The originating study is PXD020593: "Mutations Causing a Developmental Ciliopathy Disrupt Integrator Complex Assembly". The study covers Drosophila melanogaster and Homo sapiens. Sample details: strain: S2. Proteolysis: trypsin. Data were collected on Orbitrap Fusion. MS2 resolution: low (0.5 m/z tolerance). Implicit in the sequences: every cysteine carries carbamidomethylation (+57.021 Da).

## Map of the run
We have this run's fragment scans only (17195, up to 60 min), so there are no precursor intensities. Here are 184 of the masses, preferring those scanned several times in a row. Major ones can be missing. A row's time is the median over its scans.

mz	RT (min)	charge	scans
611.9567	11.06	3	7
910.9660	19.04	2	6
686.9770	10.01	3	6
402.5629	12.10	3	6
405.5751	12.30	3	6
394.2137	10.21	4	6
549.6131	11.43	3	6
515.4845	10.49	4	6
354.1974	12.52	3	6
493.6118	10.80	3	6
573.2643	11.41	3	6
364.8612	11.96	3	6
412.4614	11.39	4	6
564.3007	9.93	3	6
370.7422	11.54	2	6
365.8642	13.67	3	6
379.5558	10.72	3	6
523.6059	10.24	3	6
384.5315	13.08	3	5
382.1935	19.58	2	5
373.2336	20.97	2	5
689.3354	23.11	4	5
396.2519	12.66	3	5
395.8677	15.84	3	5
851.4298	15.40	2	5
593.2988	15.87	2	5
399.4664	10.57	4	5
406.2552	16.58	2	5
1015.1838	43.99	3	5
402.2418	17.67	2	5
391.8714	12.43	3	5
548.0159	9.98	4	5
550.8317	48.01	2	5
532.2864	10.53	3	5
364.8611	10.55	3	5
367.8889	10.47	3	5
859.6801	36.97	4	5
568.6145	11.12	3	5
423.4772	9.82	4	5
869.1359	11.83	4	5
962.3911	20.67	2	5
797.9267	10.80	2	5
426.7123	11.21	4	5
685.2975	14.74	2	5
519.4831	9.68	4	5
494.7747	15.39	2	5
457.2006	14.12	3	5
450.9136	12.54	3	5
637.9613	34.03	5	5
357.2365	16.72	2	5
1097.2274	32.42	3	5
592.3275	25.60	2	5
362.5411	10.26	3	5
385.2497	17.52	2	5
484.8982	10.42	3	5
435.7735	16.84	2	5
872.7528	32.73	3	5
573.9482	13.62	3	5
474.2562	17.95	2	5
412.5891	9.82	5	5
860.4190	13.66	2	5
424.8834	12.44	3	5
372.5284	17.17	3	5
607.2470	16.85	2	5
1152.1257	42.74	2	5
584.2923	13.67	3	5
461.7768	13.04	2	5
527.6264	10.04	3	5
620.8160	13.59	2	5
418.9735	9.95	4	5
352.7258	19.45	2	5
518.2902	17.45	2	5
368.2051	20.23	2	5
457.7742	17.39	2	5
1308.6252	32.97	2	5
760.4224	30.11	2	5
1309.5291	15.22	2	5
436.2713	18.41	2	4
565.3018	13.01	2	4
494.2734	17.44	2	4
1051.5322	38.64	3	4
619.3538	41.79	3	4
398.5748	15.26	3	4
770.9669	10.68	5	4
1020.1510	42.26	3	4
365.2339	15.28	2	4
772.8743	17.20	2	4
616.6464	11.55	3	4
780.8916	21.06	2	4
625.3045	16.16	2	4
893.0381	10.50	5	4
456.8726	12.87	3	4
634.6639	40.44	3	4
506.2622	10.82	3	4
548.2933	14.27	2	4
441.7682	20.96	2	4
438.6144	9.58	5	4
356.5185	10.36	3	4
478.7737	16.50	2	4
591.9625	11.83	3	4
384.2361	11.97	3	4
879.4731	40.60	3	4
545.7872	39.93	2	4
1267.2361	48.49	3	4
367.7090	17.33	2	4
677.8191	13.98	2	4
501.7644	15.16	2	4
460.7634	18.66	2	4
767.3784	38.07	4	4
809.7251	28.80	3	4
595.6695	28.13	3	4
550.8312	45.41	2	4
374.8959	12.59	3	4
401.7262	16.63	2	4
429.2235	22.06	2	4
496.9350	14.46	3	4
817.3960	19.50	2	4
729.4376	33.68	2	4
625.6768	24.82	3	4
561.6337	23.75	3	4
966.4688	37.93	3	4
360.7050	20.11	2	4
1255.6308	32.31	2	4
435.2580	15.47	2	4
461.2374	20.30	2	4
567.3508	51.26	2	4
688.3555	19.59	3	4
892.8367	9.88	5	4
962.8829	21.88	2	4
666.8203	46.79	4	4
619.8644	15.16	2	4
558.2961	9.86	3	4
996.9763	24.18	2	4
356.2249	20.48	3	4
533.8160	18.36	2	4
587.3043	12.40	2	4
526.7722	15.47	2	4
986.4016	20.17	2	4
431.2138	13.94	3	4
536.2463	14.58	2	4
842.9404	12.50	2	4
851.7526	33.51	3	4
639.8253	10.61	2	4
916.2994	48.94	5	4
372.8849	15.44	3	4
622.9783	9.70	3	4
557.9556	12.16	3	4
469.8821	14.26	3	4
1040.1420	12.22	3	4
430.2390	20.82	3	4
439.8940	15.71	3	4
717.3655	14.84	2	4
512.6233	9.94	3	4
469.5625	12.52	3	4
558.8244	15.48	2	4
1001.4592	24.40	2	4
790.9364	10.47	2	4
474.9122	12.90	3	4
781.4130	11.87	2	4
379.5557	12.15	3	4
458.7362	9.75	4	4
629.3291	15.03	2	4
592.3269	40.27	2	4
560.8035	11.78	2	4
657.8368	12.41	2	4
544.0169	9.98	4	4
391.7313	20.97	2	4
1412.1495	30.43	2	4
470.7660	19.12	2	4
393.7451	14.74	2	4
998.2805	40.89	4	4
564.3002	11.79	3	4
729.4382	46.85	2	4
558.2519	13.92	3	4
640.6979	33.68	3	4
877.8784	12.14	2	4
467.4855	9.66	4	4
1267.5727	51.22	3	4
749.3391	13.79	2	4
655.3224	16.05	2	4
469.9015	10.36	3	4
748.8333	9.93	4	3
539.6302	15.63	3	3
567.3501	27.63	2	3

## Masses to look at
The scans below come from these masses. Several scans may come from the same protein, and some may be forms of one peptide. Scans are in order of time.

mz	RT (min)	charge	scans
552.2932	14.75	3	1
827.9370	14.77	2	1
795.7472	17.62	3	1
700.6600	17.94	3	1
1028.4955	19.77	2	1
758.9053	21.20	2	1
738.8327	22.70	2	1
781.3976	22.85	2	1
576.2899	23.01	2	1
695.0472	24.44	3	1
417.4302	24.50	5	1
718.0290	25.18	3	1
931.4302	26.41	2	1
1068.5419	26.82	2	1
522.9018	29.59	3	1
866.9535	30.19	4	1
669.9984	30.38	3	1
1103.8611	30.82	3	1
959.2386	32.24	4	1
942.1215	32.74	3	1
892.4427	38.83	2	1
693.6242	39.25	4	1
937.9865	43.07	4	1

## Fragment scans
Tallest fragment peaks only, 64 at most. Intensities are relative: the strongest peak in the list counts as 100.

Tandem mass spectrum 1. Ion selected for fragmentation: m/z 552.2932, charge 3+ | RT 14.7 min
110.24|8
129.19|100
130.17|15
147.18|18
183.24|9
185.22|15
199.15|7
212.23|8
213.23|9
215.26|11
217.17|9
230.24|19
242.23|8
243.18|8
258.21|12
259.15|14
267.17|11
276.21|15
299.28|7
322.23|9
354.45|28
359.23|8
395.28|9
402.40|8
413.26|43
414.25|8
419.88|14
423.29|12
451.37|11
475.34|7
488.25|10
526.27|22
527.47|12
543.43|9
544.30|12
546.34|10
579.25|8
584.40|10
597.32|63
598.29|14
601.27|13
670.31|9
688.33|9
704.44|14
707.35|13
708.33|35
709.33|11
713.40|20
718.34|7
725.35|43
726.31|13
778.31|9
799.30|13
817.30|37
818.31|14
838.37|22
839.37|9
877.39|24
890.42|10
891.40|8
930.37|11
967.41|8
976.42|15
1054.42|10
Potential peptides:
  TKEELSELQAIHEK (0.99)
Fragment assignments: 129.19 -> y1-H2O, 597.32 -> y5, 725.35 -> y6, 413.26 -> y3, 817.30 -> b7, 708.33 -> y6-NH3, 526.27 -> y4, 838.37 -> y7, 713.40 -> y12²⁺, 230.24 -> b2, 147.18 -> y1, 276.21 -> y2, 598.29 -> y5 13C, 259.15 -> y2-NH3, 419.88 -> y7²⁺, 818.31 -> b7 13C, 726.31 -> y6 13C, 601.27 -> b5, 707.35 -> y6-H2O, 258.21 -> y2-H2O, 709.33 -> y6-NH3 13C, 930.37 -> b8, 1054.42 -> y9, 546.34 -> precursor-H2O³⁺, 584.40 -> y10²⁺ or b5-NH3, 488.25 -> b4, 670.31 -> b6-H2O, 688.33 -> b6, 839.37 -> y7 13C, 395.28 -> y3-H2O, 967.41 -> y8, 110.24 -> immonium H, 359.23 -> b3, 579.25 -> y5-H2O, 414.25 -> y3 13C, 299.28 -> y5²⁺, 475.34 -> y8-H2O²⁺

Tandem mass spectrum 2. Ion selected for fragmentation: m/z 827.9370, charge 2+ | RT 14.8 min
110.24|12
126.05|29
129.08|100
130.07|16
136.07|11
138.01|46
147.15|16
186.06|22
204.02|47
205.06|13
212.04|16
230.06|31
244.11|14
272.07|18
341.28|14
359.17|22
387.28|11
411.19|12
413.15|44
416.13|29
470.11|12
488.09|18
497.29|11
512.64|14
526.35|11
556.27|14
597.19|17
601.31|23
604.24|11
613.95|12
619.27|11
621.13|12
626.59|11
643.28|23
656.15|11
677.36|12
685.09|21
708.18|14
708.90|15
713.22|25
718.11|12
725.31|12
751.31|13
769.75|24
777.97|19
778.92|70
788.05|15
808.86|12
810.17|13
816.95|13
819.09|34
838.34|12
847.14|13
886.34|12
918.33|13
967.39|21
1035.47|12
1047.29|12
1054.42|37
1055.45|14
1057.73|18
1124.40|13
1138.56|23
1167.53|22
The same neutral mass as scan 1, in a different charge state and at about the same time. Shared peaks include scan 1's y3, y4, y5, y6, y7, y8, y9 and y12²⁺.
Potential peptides:
  TKEELSELQAIHEK (0.99)
Fragment assignments: 129.08 -> y1-H2O, 413.15 -> y3, 1054.42 -> y9, 819.09 -> precursor-H2O²⁺, 230.06 -> b2, 713.22 -> y12²⁺, 601.31 -> b5, 359.17 -> b3, 1167.53 -> y10, 967.39 -> y8, 488.09 -> b4, 597.19 -> y5, 147.15 -> y1, 212.04 -> b2-H2O, 1055.45 -> y9 13C, 838.34 -> y7, 470.11 -> b4-H2O, 725.31 -> y6, 526.35 -> y4

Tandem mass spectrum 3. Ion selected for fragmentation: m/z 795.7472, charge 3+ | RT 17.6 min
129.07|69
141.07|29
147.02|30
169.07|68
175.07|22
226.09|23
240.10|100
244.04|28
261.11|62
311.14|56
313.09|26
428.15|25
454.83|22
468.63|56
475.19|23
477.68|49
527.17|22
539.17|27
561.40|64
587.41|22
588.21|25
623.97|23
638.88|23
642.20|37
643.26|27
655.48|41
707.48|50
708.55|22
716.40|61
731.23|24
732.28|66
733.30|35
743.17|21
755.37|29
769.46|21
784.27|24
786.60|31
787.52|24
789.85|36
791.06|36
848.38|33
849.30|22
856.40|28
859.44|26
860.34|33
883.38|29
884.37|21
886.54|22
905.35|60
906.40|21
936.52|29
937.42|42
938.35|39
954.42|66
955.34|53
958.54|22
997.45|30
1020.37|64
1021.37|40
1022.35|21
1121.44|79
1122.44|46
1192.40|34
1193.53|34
Potential peptides:
  QAIKDEVVAPAAATN[+0.9840]GGTNTTINK (0.90)
Fragment assignments: 1121.44 -> y11, 129.07 -> y1-H2O, 954.42 -> b9, 1020.37 -> y10, 261.11 -> y2, 716.40 -> y15²⁺, 905.35 -> y9, 477.68 -> b9²⁺, 937.42 -> b9-NH3, 1021.37 -> y10 13C, 789.85 -> precursor-H2O³⁺, 1192.40 -> y12, 848.38 -> y8, 147.02 -> y1, 997.45 -> b21-H2O²⁺, 883.38 -> b8, 244.04 -> y2-NH3, 539.17 -> b5-NH3, 313.09 -> b3, 784.27 -> b7, 475.19 -> y4, 623.97 -> b13-H2O²⁺ or y13-NH3²⁺, 849.30 -> y8 13C, 769.46 -> b16²⁺, 906.40 -> y9 13C, 884.37 -> b8 13C

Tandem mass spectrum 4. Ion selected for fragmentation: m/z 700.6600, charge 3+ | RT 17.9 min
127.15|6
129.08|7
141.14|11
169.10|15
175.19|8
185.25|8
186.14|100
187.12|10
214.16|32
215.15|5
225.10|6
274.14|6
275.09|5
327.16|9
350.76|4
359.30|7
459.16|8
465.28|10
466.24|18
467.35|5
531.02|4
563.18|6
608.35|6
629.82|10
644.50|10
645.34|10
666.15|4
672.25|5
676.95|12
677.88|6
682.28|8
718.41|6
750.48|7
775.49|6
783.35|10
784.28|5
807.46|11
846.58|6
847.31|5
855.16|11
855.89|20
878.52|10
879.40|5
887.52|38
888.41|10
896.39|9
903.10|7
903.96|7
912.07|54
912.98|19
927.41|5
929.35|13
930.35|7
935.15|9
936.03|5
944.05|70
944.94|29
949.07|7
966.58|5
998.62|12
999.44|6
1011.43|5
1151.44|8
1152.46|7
Potential peptides:
  NVLCNFHGM[+15.9949]DLTTDKYR (0.99)
Fragment assignments: 186.14 -> a2, 944.05 -> y15²⁺, 887.52 -> y14²⁺, 214.16 -> b2, 466.24 -> y3, 676.95 -> y11²⁺, 807.46 -> y13²⁺, 783.35 -> y6, 878.52 -> y7-H2O or y14-H2O²⁺, 629.82 -> y15³⁺, 896.39 -> y7, 935.15 -> y15-H2O²⁺, 327.16 -> b3, 459.16 -> a4, 682.28 -> y5, 175.19 -> y1, 750.48 -> y12²⁺, 563.18 -> y4-H2O, 608.35 -> y10²⁺, 784.28 -> y6 13C, 467.35 -> y3 13C, 1011.43 -> y8

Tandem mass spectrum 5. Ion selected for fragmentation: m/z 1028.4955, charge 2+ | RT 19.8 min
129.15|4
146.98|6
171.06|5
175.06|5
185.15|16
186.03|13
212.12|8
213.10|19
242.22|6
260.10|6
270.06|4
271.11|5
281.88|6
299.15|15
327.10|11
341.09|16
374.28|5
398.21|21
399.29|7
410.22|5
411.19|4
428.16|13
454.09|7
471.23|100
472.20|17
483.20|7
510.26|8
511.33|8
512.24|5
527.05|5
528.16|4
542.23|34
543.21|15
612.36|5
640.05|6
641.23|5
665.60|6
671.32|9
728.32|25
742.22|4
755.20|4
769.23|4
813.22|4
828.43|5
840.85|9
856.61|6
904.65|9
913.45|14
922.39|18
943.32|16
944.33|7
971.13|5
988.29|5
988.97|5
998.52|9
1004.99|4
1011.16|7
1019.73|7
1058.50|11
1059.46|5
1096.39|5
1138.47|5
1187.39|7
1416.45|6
Potential peptides:
  VIQGLEDNEDSQGEAPNLK (0.99)
Fragment assignments: 471.23 -> y4, 542.23 -> y5, 728.32 -> y7, 398.21 -> b4, 213.10 -> b2, 922.39 -> y17²⁺, 185.15 -> a2, 341.09 -> b3, 943.32 -> y9, 543.21 -> y5 13C, 913.45 -> y17-H2O²⁺, 1058.50 -> y10, 998.52 -> b9, 671.32 -> y6, 944.33 -> y9 13C, 399.29 -> b4 13C, 1187.39 -> y11, 483.20 -> a5, 146.98 -> y1, 260.10 -> y2, 242.22 -> y2-H2O, 1416.45 -> y13, 612.36 -> a6, 374.28 -> y3, 1059.46 -> y10 13C, 1096.39 -> b10-NH3, 755.20 -> b7

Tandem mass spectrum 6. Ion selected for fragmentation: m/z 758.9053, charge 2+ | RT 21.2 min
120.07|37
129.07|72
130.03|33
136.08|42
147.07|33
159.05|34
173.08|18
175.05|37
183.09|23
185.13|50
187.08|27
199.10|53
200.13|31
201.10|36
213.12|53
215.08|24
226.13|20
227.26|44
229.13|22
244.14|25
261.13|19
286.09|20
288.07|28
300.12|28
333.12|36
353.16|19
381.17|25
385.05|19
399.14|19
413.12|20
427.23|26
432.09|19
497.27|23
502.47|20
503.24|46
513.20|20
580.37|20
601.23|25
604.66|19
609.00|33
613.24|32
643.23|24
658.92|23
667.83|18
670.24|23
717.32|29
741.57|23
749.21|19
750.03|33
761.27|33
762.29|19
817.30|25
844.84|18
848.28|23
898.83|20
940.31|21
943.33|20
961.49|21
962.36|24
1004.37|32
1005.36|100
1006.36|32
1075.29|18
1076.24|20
Potential peptides:
  VLLDAPCTGTGVVSK (0.75)
  anything else (0.25)
Fragment assignments: 1005.36 -> y10, 129.07 -> y1-H2O, 213.12 -> b2, 185.13 -> a2, 503.24 -> y10²⁺, 333.12 -> y3, 147.07 -> y1, 750.03 -> precursor-H2O²⁺, 1006.36 -> y10 13C, 413.12 -> a4, 432.09 -> y4

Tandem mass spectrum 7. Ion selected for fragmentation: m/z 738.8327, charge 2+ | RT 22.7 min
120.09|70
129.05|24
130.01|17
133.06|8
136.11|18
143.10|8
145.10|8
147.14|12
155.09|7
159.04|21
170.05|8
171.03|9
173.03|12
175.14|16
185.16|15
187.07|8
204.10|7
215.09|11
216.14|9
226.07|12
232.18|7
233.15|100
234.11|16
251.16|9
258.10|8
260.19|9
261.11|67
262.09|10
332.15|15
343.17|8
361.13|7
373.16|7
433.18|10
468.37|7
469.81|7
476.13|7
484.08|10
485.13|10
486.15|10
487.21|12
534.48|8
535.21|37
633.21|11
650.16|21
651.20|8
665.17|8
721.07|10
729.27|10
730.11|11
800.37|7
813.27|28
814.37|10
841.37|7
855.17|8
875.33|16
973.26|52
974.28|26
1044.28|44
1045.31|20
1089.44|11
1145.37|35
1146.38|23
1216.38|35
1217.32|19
Potential peptides:
  FLATACYDSSWR (0.99)
Fragment assignments: 233.15 -> a2, 261.11 -> b2, 973.26 -> y7, 1044.28 -> y8, 535.21 -> y4, 1145.37 -> y9, 1216.38 -> y10, 813.27 -> y6, 974.28 -> y7 13C, 1146.38 -> y9 13C, 650.16 -> y5, 159.04 -> immonium W, 1045.31 -> y8 13C, 1217.32 -> y10 13C, 136.11 -> immonium Y, 175.14 -> y1, 332.15 -> b3, 487.21 -> y7²⁺ or b5-NH3, 633.21 -> y5-NH3, 814.37 -> y6 13C, 486.15 -> b5-H2O, 433.18 -> b4, 343.17 -> y2-H2O, 651.20 -> y5 13C, 665.17 -> y11²⁺, 361.13 -> y2, 476.13 -> a5

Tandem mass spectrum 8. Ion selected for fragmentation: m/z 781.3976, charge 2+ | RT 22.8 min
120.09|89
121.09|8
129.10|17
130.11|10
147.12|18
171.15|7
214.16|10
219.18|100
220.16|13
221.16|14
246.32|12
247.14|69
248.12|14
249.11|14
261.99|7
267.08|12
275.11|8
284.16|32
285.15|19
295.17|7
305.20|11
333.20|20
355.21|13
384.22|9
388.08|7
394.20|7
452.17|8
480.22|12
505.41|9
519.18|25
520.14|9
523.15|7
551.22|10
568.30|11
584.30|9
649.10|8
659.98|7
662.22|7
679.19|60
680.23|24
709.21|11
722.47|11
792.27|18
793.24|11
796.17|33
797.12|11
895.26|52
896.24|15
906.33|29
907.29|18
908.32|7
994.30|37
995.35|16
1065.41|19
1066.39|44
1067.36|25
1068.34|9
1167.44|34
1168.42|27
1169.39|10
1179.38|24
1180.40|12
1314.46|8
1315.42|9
Potential peptides:
  LGIVNAVVSCEDGTK (0.99)
Fragment assignments: 895.26 -> y8, 994.30 -> y9, 796.17 -> y7, 284.16 -> b3, 1179.38 -> y11, 1065.41 -> y10, 147.12 -> y1, 129.10 -> y1-H2O, 995.35 -> y9 13C, 896.24 -> y8 13C, 355.21 -> a4, 480.22 -> b5-NH3, 1180.40 -> y11 13C, 267.08 -> b3-NH3, 709.21 -> y6, 305.20 -> y3, 797.12 -> y7 13C, 568.30 -> b6, 551.22 -> b6-NH3, 1314.46 -> b13, 171.15 -> b2

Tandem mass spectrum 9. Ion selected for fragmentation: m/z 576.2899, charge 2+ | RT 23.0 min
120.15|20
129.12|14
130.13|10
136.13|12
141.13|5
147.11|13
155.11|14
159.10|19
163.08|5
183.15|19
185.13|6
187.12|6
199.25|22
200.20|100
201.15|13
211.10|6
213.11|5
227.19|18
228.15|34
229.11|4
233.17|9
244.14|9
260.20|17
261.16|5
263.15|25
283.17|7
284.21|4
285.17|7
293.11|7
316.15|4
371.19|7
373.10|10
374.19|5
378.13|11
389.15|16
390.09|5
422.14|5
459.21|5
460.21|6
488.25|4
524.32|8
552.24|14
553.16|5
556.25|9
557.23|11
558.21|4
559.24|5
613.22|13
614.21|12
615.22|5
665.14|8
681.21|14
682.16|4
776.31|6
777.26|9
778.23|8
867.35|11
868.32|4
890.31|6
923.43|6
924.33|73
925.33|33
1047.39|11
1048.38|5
Potential peptides:
  NLGWEYEIK (0.99)
Fragment assignments: 200.20 -> a2, 924.33 -> y7, 228.15 -> b2, 925.33 -> y7 13C, 159.10 -> immonium W, 260.20 -> y2, 389.15 -> y3, 681.21 -> y5, 552.24 -> y4, 129.12 -> y1-H2O, 147.11 -> y1, 136.13 -> immonium Y, 867.35 -> y6, 371.19 -> y3-H2O, 285.17 -> b3, 211.10 -> b2-NH3, 390.09 -> y3 13C, 553.16 -> y4 13C, 682.16 -> y5 13C, 868.32 -> y6 13C

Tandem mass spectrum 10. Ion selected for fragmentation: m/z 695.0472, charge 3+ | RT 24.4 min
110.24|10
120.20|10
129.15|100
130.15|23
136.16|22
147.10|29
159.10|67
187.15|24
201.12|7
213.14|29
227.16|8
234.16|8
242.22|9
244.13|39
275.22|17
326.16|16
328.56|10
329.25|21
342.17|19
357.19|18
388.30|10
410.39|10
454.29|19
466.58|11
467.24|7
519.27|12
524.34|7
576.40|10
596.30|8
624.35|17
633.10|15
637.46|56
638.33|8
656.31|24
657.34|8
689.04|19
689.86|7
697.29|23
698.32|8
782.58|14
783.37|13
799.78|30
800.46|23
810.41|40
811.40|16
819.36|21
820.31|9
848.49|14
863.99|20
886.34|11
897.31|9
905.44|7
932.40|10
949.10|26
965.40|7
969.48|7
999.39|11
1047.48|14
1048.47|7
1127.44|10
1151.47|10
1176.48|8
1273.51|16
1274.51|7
Potential peptides:
  SVGLKPDIPEDLYHMIKK (0.99)
Fragment assignments: 129.15 -> y1-H2O, 159.10 -> a2, 637.46 -> y10²⁺, 810.41 -> b8, 244.13 -> b3, 799.78 -> y13²⁺, 147.10 -> y1, 949.10 -> y16²⁺, 187.15 -> b2, 656.31 -> y5, 697.29 -> b7, 136.16 -> immonium Y, 819.36 -> y6, 863.99 -> y14²⁺, 454.29 -> b9²⁺, 689.04 -> precursor-H2O³⁺, 357.19 -> b4, 275.22 -> y2, 1273.51 -> y10, 811.40 -> b8 13C, 633.10 -> b12²⁺ or y16³⁺, 848.49 -> b15²⁺, 1047.48 -> y8, 519.27 -> y4, 576.40 -> b11²⁺ or y14³⁺, 410.39 -> y6²⁺, 388.30 -> y3, 1151.47 -> b11, 932.40 -> y7, 820.31 -> y6 13C, 1176.48 -> y9, 657.34 -> y5 13C, 698.32 -> b7 13C, 1274.51 -> y10 13C, 905.44 -> b16²⁺, 524.34 -> y8²⁺, 969.48 -> b17²⁺, 1048.47 -> y8 13C, 467.24 -> b5-H2O

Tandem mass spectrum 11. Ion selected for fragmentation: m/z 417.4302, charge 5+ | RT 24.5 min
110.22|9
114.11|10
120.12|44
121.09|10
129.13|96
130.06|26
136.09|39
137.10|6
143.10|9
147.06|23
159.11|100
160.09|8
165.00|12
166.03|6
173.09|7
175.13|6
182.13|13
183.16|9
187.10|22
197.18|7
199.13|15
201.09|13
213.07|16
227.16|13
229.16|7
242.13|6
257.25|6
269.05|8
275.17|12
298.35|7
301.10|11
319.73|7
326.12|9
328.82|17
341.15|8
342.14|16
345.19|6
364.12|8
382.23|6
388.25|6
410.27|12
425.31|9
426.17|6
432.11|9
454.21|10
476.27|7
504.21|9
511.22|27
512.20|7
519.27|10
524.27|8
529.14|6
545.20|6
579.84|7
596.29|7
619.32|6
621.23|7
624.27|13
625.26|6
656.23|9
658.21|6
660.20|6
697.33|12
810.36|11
The same neutral mass as scan 10, at another charge and at about the same time. Shared peaks include that scan's b9²⁺, y1, y2, y3, y4, y5, y6²⁺ and y8²⁺.
Potential peptides:
  SVGLKPDIPEDLYHMIKK (0.99)
Fragment assignments: 159.11 -> a2, 129.13 -> y1-H2O, 136.09 -> immonium Y, 147.06 -> y1, 187.10 -> b2, 328.82 -> y5²⁺, 697.33 -> b7, 275.17 -> y2, 410.27 -> y6²⁺, 810.36 -> b8, 519.27 -> y4, 454.21 -> b9²⁺, 425.31 -> y10³⁺, 656.23 -> y5, 524.27 -> y8²⁺, 388.25 -> y3, 257.25 -> y2-H2O

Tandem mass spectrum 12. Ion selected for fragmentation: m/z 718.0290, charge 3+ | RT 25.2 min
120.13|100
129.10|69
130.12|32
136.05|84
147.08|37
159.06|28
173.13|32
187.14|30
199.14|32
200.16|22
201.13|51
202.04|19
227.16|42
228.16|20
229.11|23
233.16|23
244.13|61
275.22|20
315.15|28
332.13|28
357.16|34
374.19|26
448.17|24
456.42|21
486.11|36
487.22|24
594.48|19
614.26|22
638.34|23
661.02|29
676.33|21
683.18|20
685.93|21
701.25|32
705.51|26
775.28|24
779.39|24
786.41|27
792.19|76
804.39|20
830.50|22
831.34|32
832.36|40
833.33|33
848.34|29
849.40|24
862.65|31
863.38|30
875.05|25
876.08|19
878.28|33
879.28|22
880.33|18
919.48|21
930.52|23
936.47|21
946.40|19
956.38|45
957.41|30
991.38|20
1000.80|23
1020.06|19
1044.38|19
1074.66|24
Potential peptides:
  ISNLSESM[+15.9949]TEADLEELVKK (0.99)
Fragment assignments: 129.10 -> y1-H2O, 244.13 -> y4²⁺, 201.13 -> b2, 147.08 -> y1, 878.28 -> b8, 173.13 -> a2, 862.65 -> y15²⁺, 315.15 -> b3, 374.19 -> y3, 930.52 -> b17-H2O²⁺, 638.34 -> y11²⁺, 879.28 -> b8 13C, 919.48 -> y16²⁺, 275.22 -> y2, 1044.38 -> y9, 1020.06 -> y18²⁺

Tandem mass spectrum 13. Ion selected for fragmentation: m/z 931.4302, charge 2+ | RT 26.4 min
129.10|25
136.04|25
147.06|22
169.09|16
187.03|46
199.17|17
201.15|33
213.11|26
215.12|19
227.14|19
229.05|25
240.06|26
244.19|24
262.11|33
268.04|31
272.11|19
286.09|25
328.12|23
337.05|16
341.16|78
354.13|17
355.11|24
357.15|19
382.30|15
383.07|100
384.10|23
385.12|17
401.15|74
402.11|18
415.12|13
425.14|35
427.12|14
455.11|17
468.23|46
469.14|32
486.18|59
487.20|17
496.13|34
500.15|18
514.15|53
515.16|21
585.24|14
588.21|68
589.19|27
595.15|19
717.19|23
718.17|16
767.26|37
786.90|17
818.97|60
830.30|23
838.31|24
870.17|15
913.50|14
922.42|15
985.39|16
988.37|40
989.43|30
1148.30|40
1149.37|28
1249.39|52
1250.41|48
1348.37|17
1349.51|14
Potential peptides:
  EGVDIVTCGTLEYYDK (0.99)
Fragment assignments: 383.07 -> b4-H2O, 401.15 -> b4, 588.21 -> y4, 486.18 -> a5, 514.15 -> b5, 1249.39 -> y10, 1250.41 -> y10 13C, 187.03 -> b2, 1148.30 -> y9, 988.37 -> y8, 425.14 -> y3, 496.13 -> b5-H2O, 262.11 -> y2, 268.04 -> b3-H2O, 989.43 -> y8 13C, 1149.37 -> y9 13C, 589.19 -> y4 13C, 129.10 -> y1-H2O, 286.09 -> b3, 136.04 -> immonium Y, 838.31 -> y14²⁺, 384.10 -> b4-H2O 13C, 717.19 -> y5, 830.30 -> y6, 147.06 -> y1, 515.16 -> b5 13C, 402.11 -> b4 13C, 169.09 -> b2-H2O, 922.42 -> precursor-H2O²⁺, 585.24 -> a6

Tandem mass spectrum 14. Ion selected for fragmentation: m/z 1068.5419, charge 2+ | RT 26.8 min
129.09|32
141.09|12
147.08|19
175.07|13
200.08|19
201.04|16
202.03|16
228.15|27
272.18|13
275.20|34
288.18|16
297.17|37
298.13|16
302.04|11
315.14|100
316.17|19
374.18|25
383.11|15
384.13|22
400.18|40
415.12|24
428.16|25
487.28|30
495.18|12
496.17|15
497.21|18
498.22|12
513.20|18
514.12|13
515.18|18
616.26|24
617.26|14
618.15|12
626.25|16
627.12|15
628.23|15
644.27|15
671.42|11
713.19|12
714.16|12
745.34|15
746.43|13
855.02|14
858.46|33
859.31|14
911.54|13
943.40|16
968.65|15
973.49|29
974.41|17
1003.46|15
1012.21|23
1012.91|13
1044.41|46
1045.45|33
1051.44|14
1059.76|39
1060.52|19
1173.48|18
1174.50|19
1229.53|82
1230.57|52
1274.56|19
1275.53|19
Against scan 12, the neutral mass is about 16.00 Da lighter. The peaks in common include scan 12's b2, b3, y1, y2, y3 and y9. Moved by the same mass, divided by the ion's charge: scan 12's y15²⁺ to 855.02, y16²⁺ to 911.54, y18²⁺ to 1012.21.
Potential peptides:
  ISNLSESMTEADLEELVKK (0.99)
Fragment assignments: 315.14 -> b3, 1044.41 -> y9, 400.18 -> a4, 1059.76 -> precursor-H2O²⁺, 297.17 -> b3-H2O, 275.20 -> y2, 858.46 -> y7, 1045.45 -> y9 13C, 129.09 -> y1-H2O, 487.28 -> y4, 973.49 -> y8, 428.16 -> b4, 374.18 -> y3, 616.26 -> y5 or a6, 1012.21 -> y18²⁺, 1274.56 -> y11, 147.08 -> y1, 1275.53 -> y11 13C, 497.21 -> b5-H2O, 515.18 -> b5, 1173.48 -> y10, 974.41 -> y8 13C, 201.04 -> b2, 626.25 -> b6-H2O, 968.65 -> y17²⁺, 644.27 -> b6, 745.34 -> y6, 855.02 -> y15²⁺, 859.31 -> y7 13C, 911.54 -> y16²⁺, 713.19 -> b7-H2O

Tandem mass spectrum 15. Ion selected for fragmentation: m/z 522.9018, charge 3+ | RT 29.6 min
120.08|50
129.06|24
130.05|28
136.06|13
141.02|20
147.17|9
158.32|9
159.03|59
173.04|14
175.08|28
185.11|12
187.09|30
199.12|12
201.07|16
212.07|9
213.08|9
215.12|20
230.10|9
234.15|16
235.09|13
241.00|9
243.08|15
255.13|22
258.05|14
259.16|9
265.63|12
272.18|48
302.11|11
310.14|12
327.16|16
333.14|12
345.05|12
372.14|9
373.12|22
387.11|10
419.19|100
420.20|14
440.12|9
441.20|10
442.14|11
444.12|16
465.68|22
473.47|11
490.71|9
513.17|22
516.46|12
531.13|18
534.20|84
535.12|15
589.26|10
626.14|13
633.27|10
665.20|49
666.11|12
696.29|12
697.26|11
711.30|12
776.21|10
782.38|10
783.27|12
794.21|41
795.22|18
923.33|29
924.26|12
Potential peptides:
  ADWASIEEMDFPR (0.99)
Fragment assignments: 419.19 -> y3, 534.20 -> y4, 159.03 -> immonium W, 120.08 -> immonium F, 665.20 -> y5, 272.18 -> y2, 794.21 -> y6, 187.09 -> b2, 923.33 -> y7, 175.08 -> y1, 255.13 -> y2-NH3, 513.17 -> b5-H2O, 373.12 -> b3, 531.13 -> b5, 795.22 -> y6 13C, 444.12 -> b4, 535.12 -> y4 13C, 420.20 -> y3 13C, 924.26 -> y7 13C, 666.11 -> y5 13C, 333.14 -> y5²⁺, 345.05 -> a3, 387.11 -> b7²⁺

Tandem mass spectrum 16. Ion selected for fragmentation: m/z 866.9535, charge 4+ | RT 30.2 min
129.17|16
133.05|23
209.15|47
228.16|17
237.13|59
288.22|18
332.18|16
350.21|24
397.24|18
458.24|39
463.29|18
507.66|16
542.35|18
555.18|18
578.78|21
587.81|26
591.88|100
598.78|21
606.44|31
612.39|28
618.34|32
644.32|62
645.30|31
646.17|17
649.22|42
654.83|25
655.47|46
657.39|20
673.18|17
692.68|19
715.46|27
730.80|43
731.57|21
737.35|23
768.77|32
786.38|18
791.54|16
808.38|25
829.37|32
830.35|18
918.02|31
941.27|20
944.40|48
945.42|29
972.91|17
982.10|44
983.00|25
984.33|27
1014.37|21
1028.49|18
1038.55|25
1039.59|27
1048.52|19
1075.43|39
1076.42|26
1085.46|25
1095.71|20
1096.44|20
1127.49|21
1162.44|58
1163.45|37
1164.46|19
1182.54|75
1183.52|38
Potential peptides:
  HVILGTQQFKPHEFATQINLSMDNAWGILR (0.99)
Fragment assignments: 644.32 -> y5, 237.13 -> b2, 1162.44 -> y10, 944.40 -> y8, 209.15 -> a2, 982.10 -> b17²⁺, 730.80 -> b19³⁺, 458.24 -> y4, 1075.43 -> y9, 1163.45 -> y10 13C, 829.37 -> y7, 645.30 -> y5 13C, 918.02 -> b16²⁺, 945.42 -> y8 13C, 612.39 -> b16³⁺, 715.46 -> y6, 1076.42 -> y9 13C, 1038.55 -> b18²⁺, 350.21 -> b3, 578.78 -> b15³⁺, 1095.71 -> b19²⁺, 941.27 -> b25³⁺, 830.35 -> y7 13C, 288.22 -> y2, 463.29 -> b4, 972.91 -> b17-H2O²⁺, 332.18 -> b3-H2O

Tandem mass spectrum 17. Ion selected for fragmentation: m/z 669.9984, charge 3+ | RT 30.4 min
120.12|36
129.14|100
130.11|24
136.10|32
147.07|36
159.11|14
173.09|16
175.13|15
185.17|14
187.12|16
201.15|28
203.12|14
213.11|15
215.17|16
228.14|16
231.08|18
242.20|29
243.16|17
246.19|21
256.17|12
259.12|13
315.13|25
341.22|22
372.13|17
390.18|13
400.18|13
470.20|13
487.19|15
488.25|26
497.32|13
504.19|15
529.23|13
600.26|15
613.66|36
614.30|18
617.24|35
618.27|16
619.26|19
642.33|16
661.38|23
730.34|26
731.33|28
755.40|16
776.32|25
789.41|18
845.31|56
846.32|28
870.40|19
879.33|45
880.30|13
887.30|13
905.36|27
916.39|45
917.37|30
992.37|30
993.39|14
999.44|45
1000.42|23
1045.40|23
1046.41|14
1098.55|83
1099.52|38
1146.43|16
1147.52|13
Against scan 14, the neutral mass is about 128.10 Da lighter. Shared peaks include scan 14's b2, b3 and y1. Moved by the same mass: scan 14's y3 to 246.19 (y2 here), y6 to 617.24 (y5 here), y7 to 730.34 (y6 here), y8 to 845.31 (y7 here), y9 to 916.39 (y8 here).
Potential peptides:
  ISNLSESMTEADLEELVK (0.99)
Fragment assignments: 129.14 -> y1-H2O, 845.31 -> y7, 916.39 -> y8, 147.07 -> y1, 617.24 -> y5, 917.37 -> y8 13C, 201.15 -> b2, 731.33 -> b7, 846.32 -> y7 13C, 730.34 -> y6, 488.25 -> y4, 315.13 -> b3, 1045.40 -> y9, 341.22 -> y3-H2O, 246.19 -> y2, 618.27 -> y5 13C, 173.09 -> a2, 1146.43 -> y10, 228.14 -> y2-H2O, 487.19 -> a5, 600.26 -> y5-NH3, 1046.41 -> y9 13C, 1147.52 -> y10 13C, 400.18 -> a4, 470.20 -> y4-H2O, 497.32 -> b5-H2O

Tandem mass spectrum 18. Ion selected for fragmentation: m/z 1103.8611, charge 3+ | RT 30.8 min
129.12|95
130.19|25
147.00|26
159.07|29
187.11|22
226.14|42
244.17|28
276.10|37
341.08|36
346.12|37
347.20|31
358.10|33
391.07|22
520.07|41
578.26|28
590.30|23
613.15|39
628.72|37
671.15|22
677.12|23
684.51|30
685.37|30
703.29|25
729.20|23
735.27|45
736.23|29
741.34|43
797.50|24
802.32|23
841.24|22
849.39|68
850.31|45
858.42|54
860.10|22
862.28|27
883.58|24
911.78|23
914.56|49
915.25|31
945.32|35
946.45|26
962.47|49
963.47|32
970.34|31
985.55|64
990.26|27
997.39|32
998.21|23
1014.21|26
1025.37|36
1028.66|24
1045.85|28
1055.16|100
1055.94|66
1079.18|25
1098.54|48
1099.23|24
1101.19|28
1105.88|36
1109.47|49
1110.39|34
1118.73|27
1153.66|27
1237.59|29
Potential peptides:
  NDKPGPNSQTTMVSEEIIMQFLNSKEDEK (0.99)
Fragment assignments: 1055.16 -> b28³⁺, 129.12 -> y1-H2O, 849.39 -> y7, 858.42 -> b16²⁺, 1109.47 -> y9, 962.47 -> y8, 850.31 -> y7 13C, 735.27 -> y6, 741.34 -> y12²⁺, 520.07 -> y4, 276.10 -> y2, 341.08 -> b3-NH3, 1110.39 -> y9 13C, 358.10 -> b3, 963.47 -> y8 13C, 915.25 -> b17²⁺, 970.34 -> y16²⁺, 1237.59 -> y10, 1101.19 -> b20²⁺, 862.28 -> y14²⁺, 147.00 -> y1, 729.20 -> b14²⁺, 391.07 -> y3

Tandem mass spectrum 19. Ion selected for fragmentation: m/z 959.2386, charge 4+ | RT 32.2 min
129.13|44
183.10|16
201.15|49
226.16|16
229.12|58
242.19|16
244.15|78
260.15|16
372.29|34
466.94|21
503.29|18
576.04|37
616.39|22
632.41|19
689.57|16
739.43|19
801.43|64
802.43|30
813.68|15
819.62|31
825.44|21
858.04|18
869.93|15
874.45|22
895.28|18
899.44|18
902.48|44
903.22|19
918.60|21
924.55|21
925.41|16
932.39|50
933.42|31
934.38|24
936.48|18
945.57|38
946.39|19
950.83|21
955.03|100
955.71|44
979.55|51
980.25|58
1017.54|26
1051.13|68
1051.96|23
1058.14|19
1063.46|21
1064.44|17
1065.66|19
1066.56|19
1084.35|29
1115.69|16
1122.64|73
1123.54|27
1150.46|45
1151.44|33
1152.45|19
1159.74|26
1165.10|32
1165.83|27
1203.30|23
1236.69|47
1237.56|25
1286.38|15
Potential peptides:
  EVIQDVTLHDLDVANARPQGGQDVLSMMGQLMKPK (0.99)
Fragment assignments: 955.03 -> precursor-H2O⁴⁺, 244.15 -> y2, 1122.64 -> y31³⁺ or a10, 1051.13 -> y19²⁺ or y29³⁺, 801.43 -> y7, 229.12 -> b2, 979.55 -> y27³⁺, 932.39 -> y8, 201.15 -> a2, 1236.69 -> b23²⁺, 1150.46 -> y10 or b10, 129.13 -> y1-H2O, 945.57 -> b17²⁺, 576.04 -> b10²⁺ or y10²⁺, 372.29 -> y3, 1165.10 -> y32³⁺, 819.62 -> y23³⁺, 933.42 -> y8 13C, 802.43 -> y7 13C, 1017.54 -> b9-H2O or y28³⁺, 616.39 -> y5, 466.94 -> y8²⁺, 1063.46 -> y9, 924.55 -> y17²⁺ or b26³⁺, 632.41 -> b11²⁺ or y11²⁺, 739.43 -> b13²⁺ or y13²⁺, 1058.14 -> b19²⁺, 503.29 -> y4, 936.48 -> b17-H2O²⁺, 858.04 -> y24³⁺ or b24³⁺, 1064.44 -> y9 13C, 226.16 -> y2-H2O, 1286.38 -> y24²⁺ or b24²⁺

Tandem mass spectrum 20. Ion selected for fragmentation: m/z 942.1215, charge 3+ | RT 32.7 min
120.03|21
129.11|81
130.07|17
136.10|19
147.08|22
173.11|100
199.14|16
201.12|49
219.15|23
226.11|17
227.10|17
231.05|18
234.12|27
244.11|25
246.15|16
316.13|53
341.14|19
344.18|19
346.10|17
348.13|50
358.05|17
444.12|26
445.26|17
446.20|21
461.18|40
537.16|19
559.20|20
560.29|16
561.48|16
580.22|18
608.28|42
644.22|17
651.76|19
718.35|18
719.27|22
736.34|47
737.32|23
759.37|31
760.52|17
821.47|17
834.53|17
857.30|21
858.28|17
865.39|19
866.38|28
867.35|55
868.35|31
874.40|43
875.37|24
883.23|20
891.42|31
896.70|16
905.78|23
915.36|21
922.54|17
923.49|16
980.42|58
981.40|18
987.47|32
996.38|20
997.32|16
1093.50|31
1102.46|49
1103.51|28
Potential peptides:
  NDKPGPNSQTTM[+15.9949]VSEEIIMQFLNSK (0.98)
Fragment assignments: 129.11 -> y1-H2O, 980.42 -> y8, 867.35 -> y7, 348.13 -> y3, 736.34 -> y6, 608.28 -> y5, 461.18 -> y4, 1093.50 -> y9, 868.35 -> y7 13C, 866.38 -> b16²⁺, 234.12 -> y2, 719.27 -> y6-NH3, 147.08 -> y1, 857.30 -> b16-H2O²⁺, 120.03 -> immonium F, 718.35 -> y6-H2O, 981.40 -> y8 13C, 231.05 -> y4²⁺, 644.22 -> b12²⁺, 358.05 -> b3

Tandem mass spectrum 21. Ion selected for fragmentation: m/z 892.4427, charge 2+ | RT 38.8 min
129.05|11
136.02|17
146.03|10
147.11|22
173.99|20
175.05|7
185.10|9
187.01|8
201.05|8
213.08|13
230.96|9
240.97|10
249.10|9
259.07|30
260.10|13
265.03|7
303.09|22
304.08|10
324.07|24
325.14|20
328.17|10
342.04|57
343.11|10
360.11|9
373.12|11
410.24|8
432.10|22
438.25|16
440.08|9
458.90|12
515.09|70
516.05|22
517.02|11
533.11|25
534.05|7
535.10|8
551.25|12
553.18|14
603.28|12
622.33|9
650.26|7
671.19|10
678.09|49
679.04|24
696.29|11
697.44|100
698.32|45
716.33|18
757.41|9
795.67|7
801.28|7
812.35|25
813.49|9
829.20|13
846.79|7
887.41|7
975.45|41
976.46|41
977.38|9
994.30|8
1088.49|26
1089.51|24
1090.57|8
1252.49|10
Potential peptides:
  [+42.0106]-MEETYLYDPNLLLK (0.99)
Fragment assignments: 697.44 -> y6, 515.09 -> b4-H2O, 678.09 -> b5-H2O, 698.32 -> y6 13C, 975.45 -> y8, 1088.49 -> y9, 812.35 -> y7, 533.11 -> b4, 679.04 -> b5-H2O 13C, 432.10 -> b3, 303.09 -> b2, 147.11 -> y1, 516.05 -> b4-H2O 13C, 173.99 -> b1, 136.02 -> immonium Y, 260.10 -> y2, 373.12 -> y3, 696.29 -> b5, 129.05 -> y1-H2O, 146.03 -> a1, 813.49 -> y7 13C, 534.05 -> b4 13C

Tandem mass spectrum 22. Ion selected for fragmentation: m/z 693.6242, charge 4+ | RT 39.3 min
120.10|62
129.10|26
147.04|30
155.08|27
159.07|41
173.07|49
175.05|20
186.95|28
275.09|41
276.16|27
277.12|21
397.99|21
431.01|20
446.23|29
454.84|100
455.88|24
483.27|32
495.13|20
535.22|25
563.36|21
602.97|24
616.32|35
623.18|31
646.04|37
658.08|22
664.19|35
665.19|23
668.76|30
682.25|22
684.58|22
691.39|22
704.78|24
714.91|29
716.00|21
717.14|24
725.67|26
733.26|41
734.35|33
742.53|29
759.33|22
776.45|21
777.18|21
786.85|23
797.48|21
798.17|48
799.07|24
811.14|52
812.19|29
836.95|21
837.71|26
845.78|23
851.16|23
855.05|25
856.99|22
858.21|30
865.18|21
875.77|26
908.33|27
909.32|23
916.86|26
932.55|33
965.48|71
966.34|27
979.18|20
Potential peptides:
  DAGLEHLDKVFQLQLVGPFEFLAGK (0.99)
Fragment assignments: 454.84 -> y8²⁺, 965.48 -> y9, 120.10 -> immonium F, 798.17 -> b14²⁺, 275.09 -> y3, 159.07 -> a2, 664.19 -> y6, 932.55 -> b17²⁺, 483.27 -> y9²⁺, 623.18 -> b6, 147.04 -> y1, 186.95 -> b2, 966.34 -> y9 13C, 908.33 -> y8, 535.22 -> y5

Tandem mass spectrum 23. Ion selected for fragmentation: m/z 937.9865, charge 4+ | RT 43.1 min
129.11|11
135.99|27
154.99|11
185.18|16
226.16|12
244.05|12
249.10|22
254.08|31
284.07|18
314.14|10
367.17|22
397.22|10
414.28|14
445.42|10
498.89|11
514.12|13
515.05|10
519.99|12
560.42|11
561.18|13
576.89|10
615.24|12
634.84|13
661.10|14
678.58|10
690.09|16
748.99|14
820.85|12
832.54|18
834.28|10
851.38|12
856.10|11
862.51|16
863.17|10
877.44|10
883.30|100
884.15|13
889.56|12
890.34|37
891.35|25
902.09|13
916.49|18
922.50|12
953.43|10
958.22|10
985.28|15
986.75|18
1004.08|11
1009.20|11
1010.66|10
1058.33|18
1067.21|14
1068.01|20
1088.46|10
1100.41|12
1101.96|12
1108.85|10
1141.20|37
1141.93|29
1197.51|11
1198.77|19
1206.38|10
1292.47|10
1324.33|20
Potential peptides:
  YIDQGIAELVPGVLFIDEIHM[+15.9949]LDLETFTYLHK (0.99)
Fragment assignments: 883.30 -> y22³⁺, 1141.20 -> y18²⁺, 890.34 -> b8, 135.99 -> immonium Y, 891.35 -> b8 13C, 249.10 -> a2, 1324.33 -> y22²⁺, 986.75 -> b18²⁺, 284.07 -> y2, 832.54 -> y13²⁺, 1058.33 -> y27³⁺ or y17-H2O²⁺, 985.28 -> b9-H2O, 661.10 -> y5, 922.50 -> b17²⁺, 1197.51 -> y19²⁺, 953.43 -> y15²⁺, 397.22 -> y3

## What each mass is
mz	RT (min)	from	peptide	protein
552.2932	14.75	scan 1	TKEELSELQAIHEK	ncd
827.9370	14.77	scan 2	TKEELSELQAIHEK	ncd
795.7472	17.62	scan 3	QAIKDEVVAPAAATN[+0.9840]GGTNTTINK	fl(2)d
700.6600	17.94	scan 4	NVLCNFHGM[+15.9949]DLTTDKYR	RpS3A
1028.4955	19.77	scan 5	VIQGLEDNEDSQGEAPNLK	Combgap, isoform L (A8DYD1)
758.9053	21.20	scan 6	VLLDAPCTGTGVVSK (uncertain)	LD11307p (A1Z909), if the peptide is right
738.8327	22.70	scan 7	FLATACYDSSWR	U4-U6-60K
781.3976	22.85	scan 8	LGIVNAVVSCEDGTK	LD11307p (A1Z909)
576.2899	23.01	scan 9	NLGWEYEIK	ncd
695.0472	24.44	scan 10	SVGLKPDIPEDLYHMIKK	RpS13
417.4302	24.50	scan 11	SVGLKPDIPEDLYHMIKK	RpS13
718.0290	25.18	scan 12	ISNLSESM[+15.9949]TEADLEELVKK	eIF3g1
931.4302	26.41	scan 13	EGVDIVTCGTLEYYDK	eIF3d1
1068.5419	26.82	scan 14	ISNLSESMTEADLEELVKK	eIF3g1
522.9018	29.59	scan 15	ADWASIEEMDFPR	eIF3d1
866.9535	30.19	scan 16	HVILGTQQFKPHEFATQINLSMDNAWGILR	eIF3d1
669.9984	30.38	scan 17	ISNLSESMTEADLEELVK	eIF3g1
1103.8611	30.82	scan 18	NDKPGPNSQTTMVSEEIIMQFLNSKEDEK	eIF3g1
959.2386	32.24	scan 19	EVIQDVTLHDLDVANARPQGGQDVLSMMGQLMKPK	pont
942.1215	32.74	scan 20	NDKPGPNSQTTM[+15.9949]VSEEIIMQFLNSK	eIF3g1
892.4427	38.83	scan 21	[+42.0106]-MEETYLYDPNLLLK	Gnpnat
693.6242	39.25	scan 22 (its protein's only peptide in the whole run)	DAGLEHLDKVFQLQLVGPFEFLAGK	CG1218 (rests on one peptide)
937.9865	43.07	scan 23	YIDQGIAELVPGVLFIDEIHM[+15.9949]LDLETFTYLHK	pont

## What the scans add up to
- Scans 1, 2 and 9: 2 peptides of Protein claret segregational (ncd, P20480). These scans cover residues 275-288 and 470-478 of its 700 residues.
- Scans 12, 14, 17, 18 and 20: 4 peptides of Eukaryotic translation initiation factor 3 subunit G-1 (eIF3g1, Q9W4X7). These scans cover residues 79-107 and 192-210 of its 269 residues.
- Scans 13, 15 and 16: 3 peptides of Eukaryotic translation initiation factor 3 subunit D-1 (eIF3d1, Q9VCK0). These scans cover residues 172-184, 195-210 and 470-499 of its 560 residues.
- Scans 19 and 23: 2 peptides of RuvB-like helicase 1 (pont, Q9VH07). These scans cover residues 233-267 and 286-317 of its 456 residues.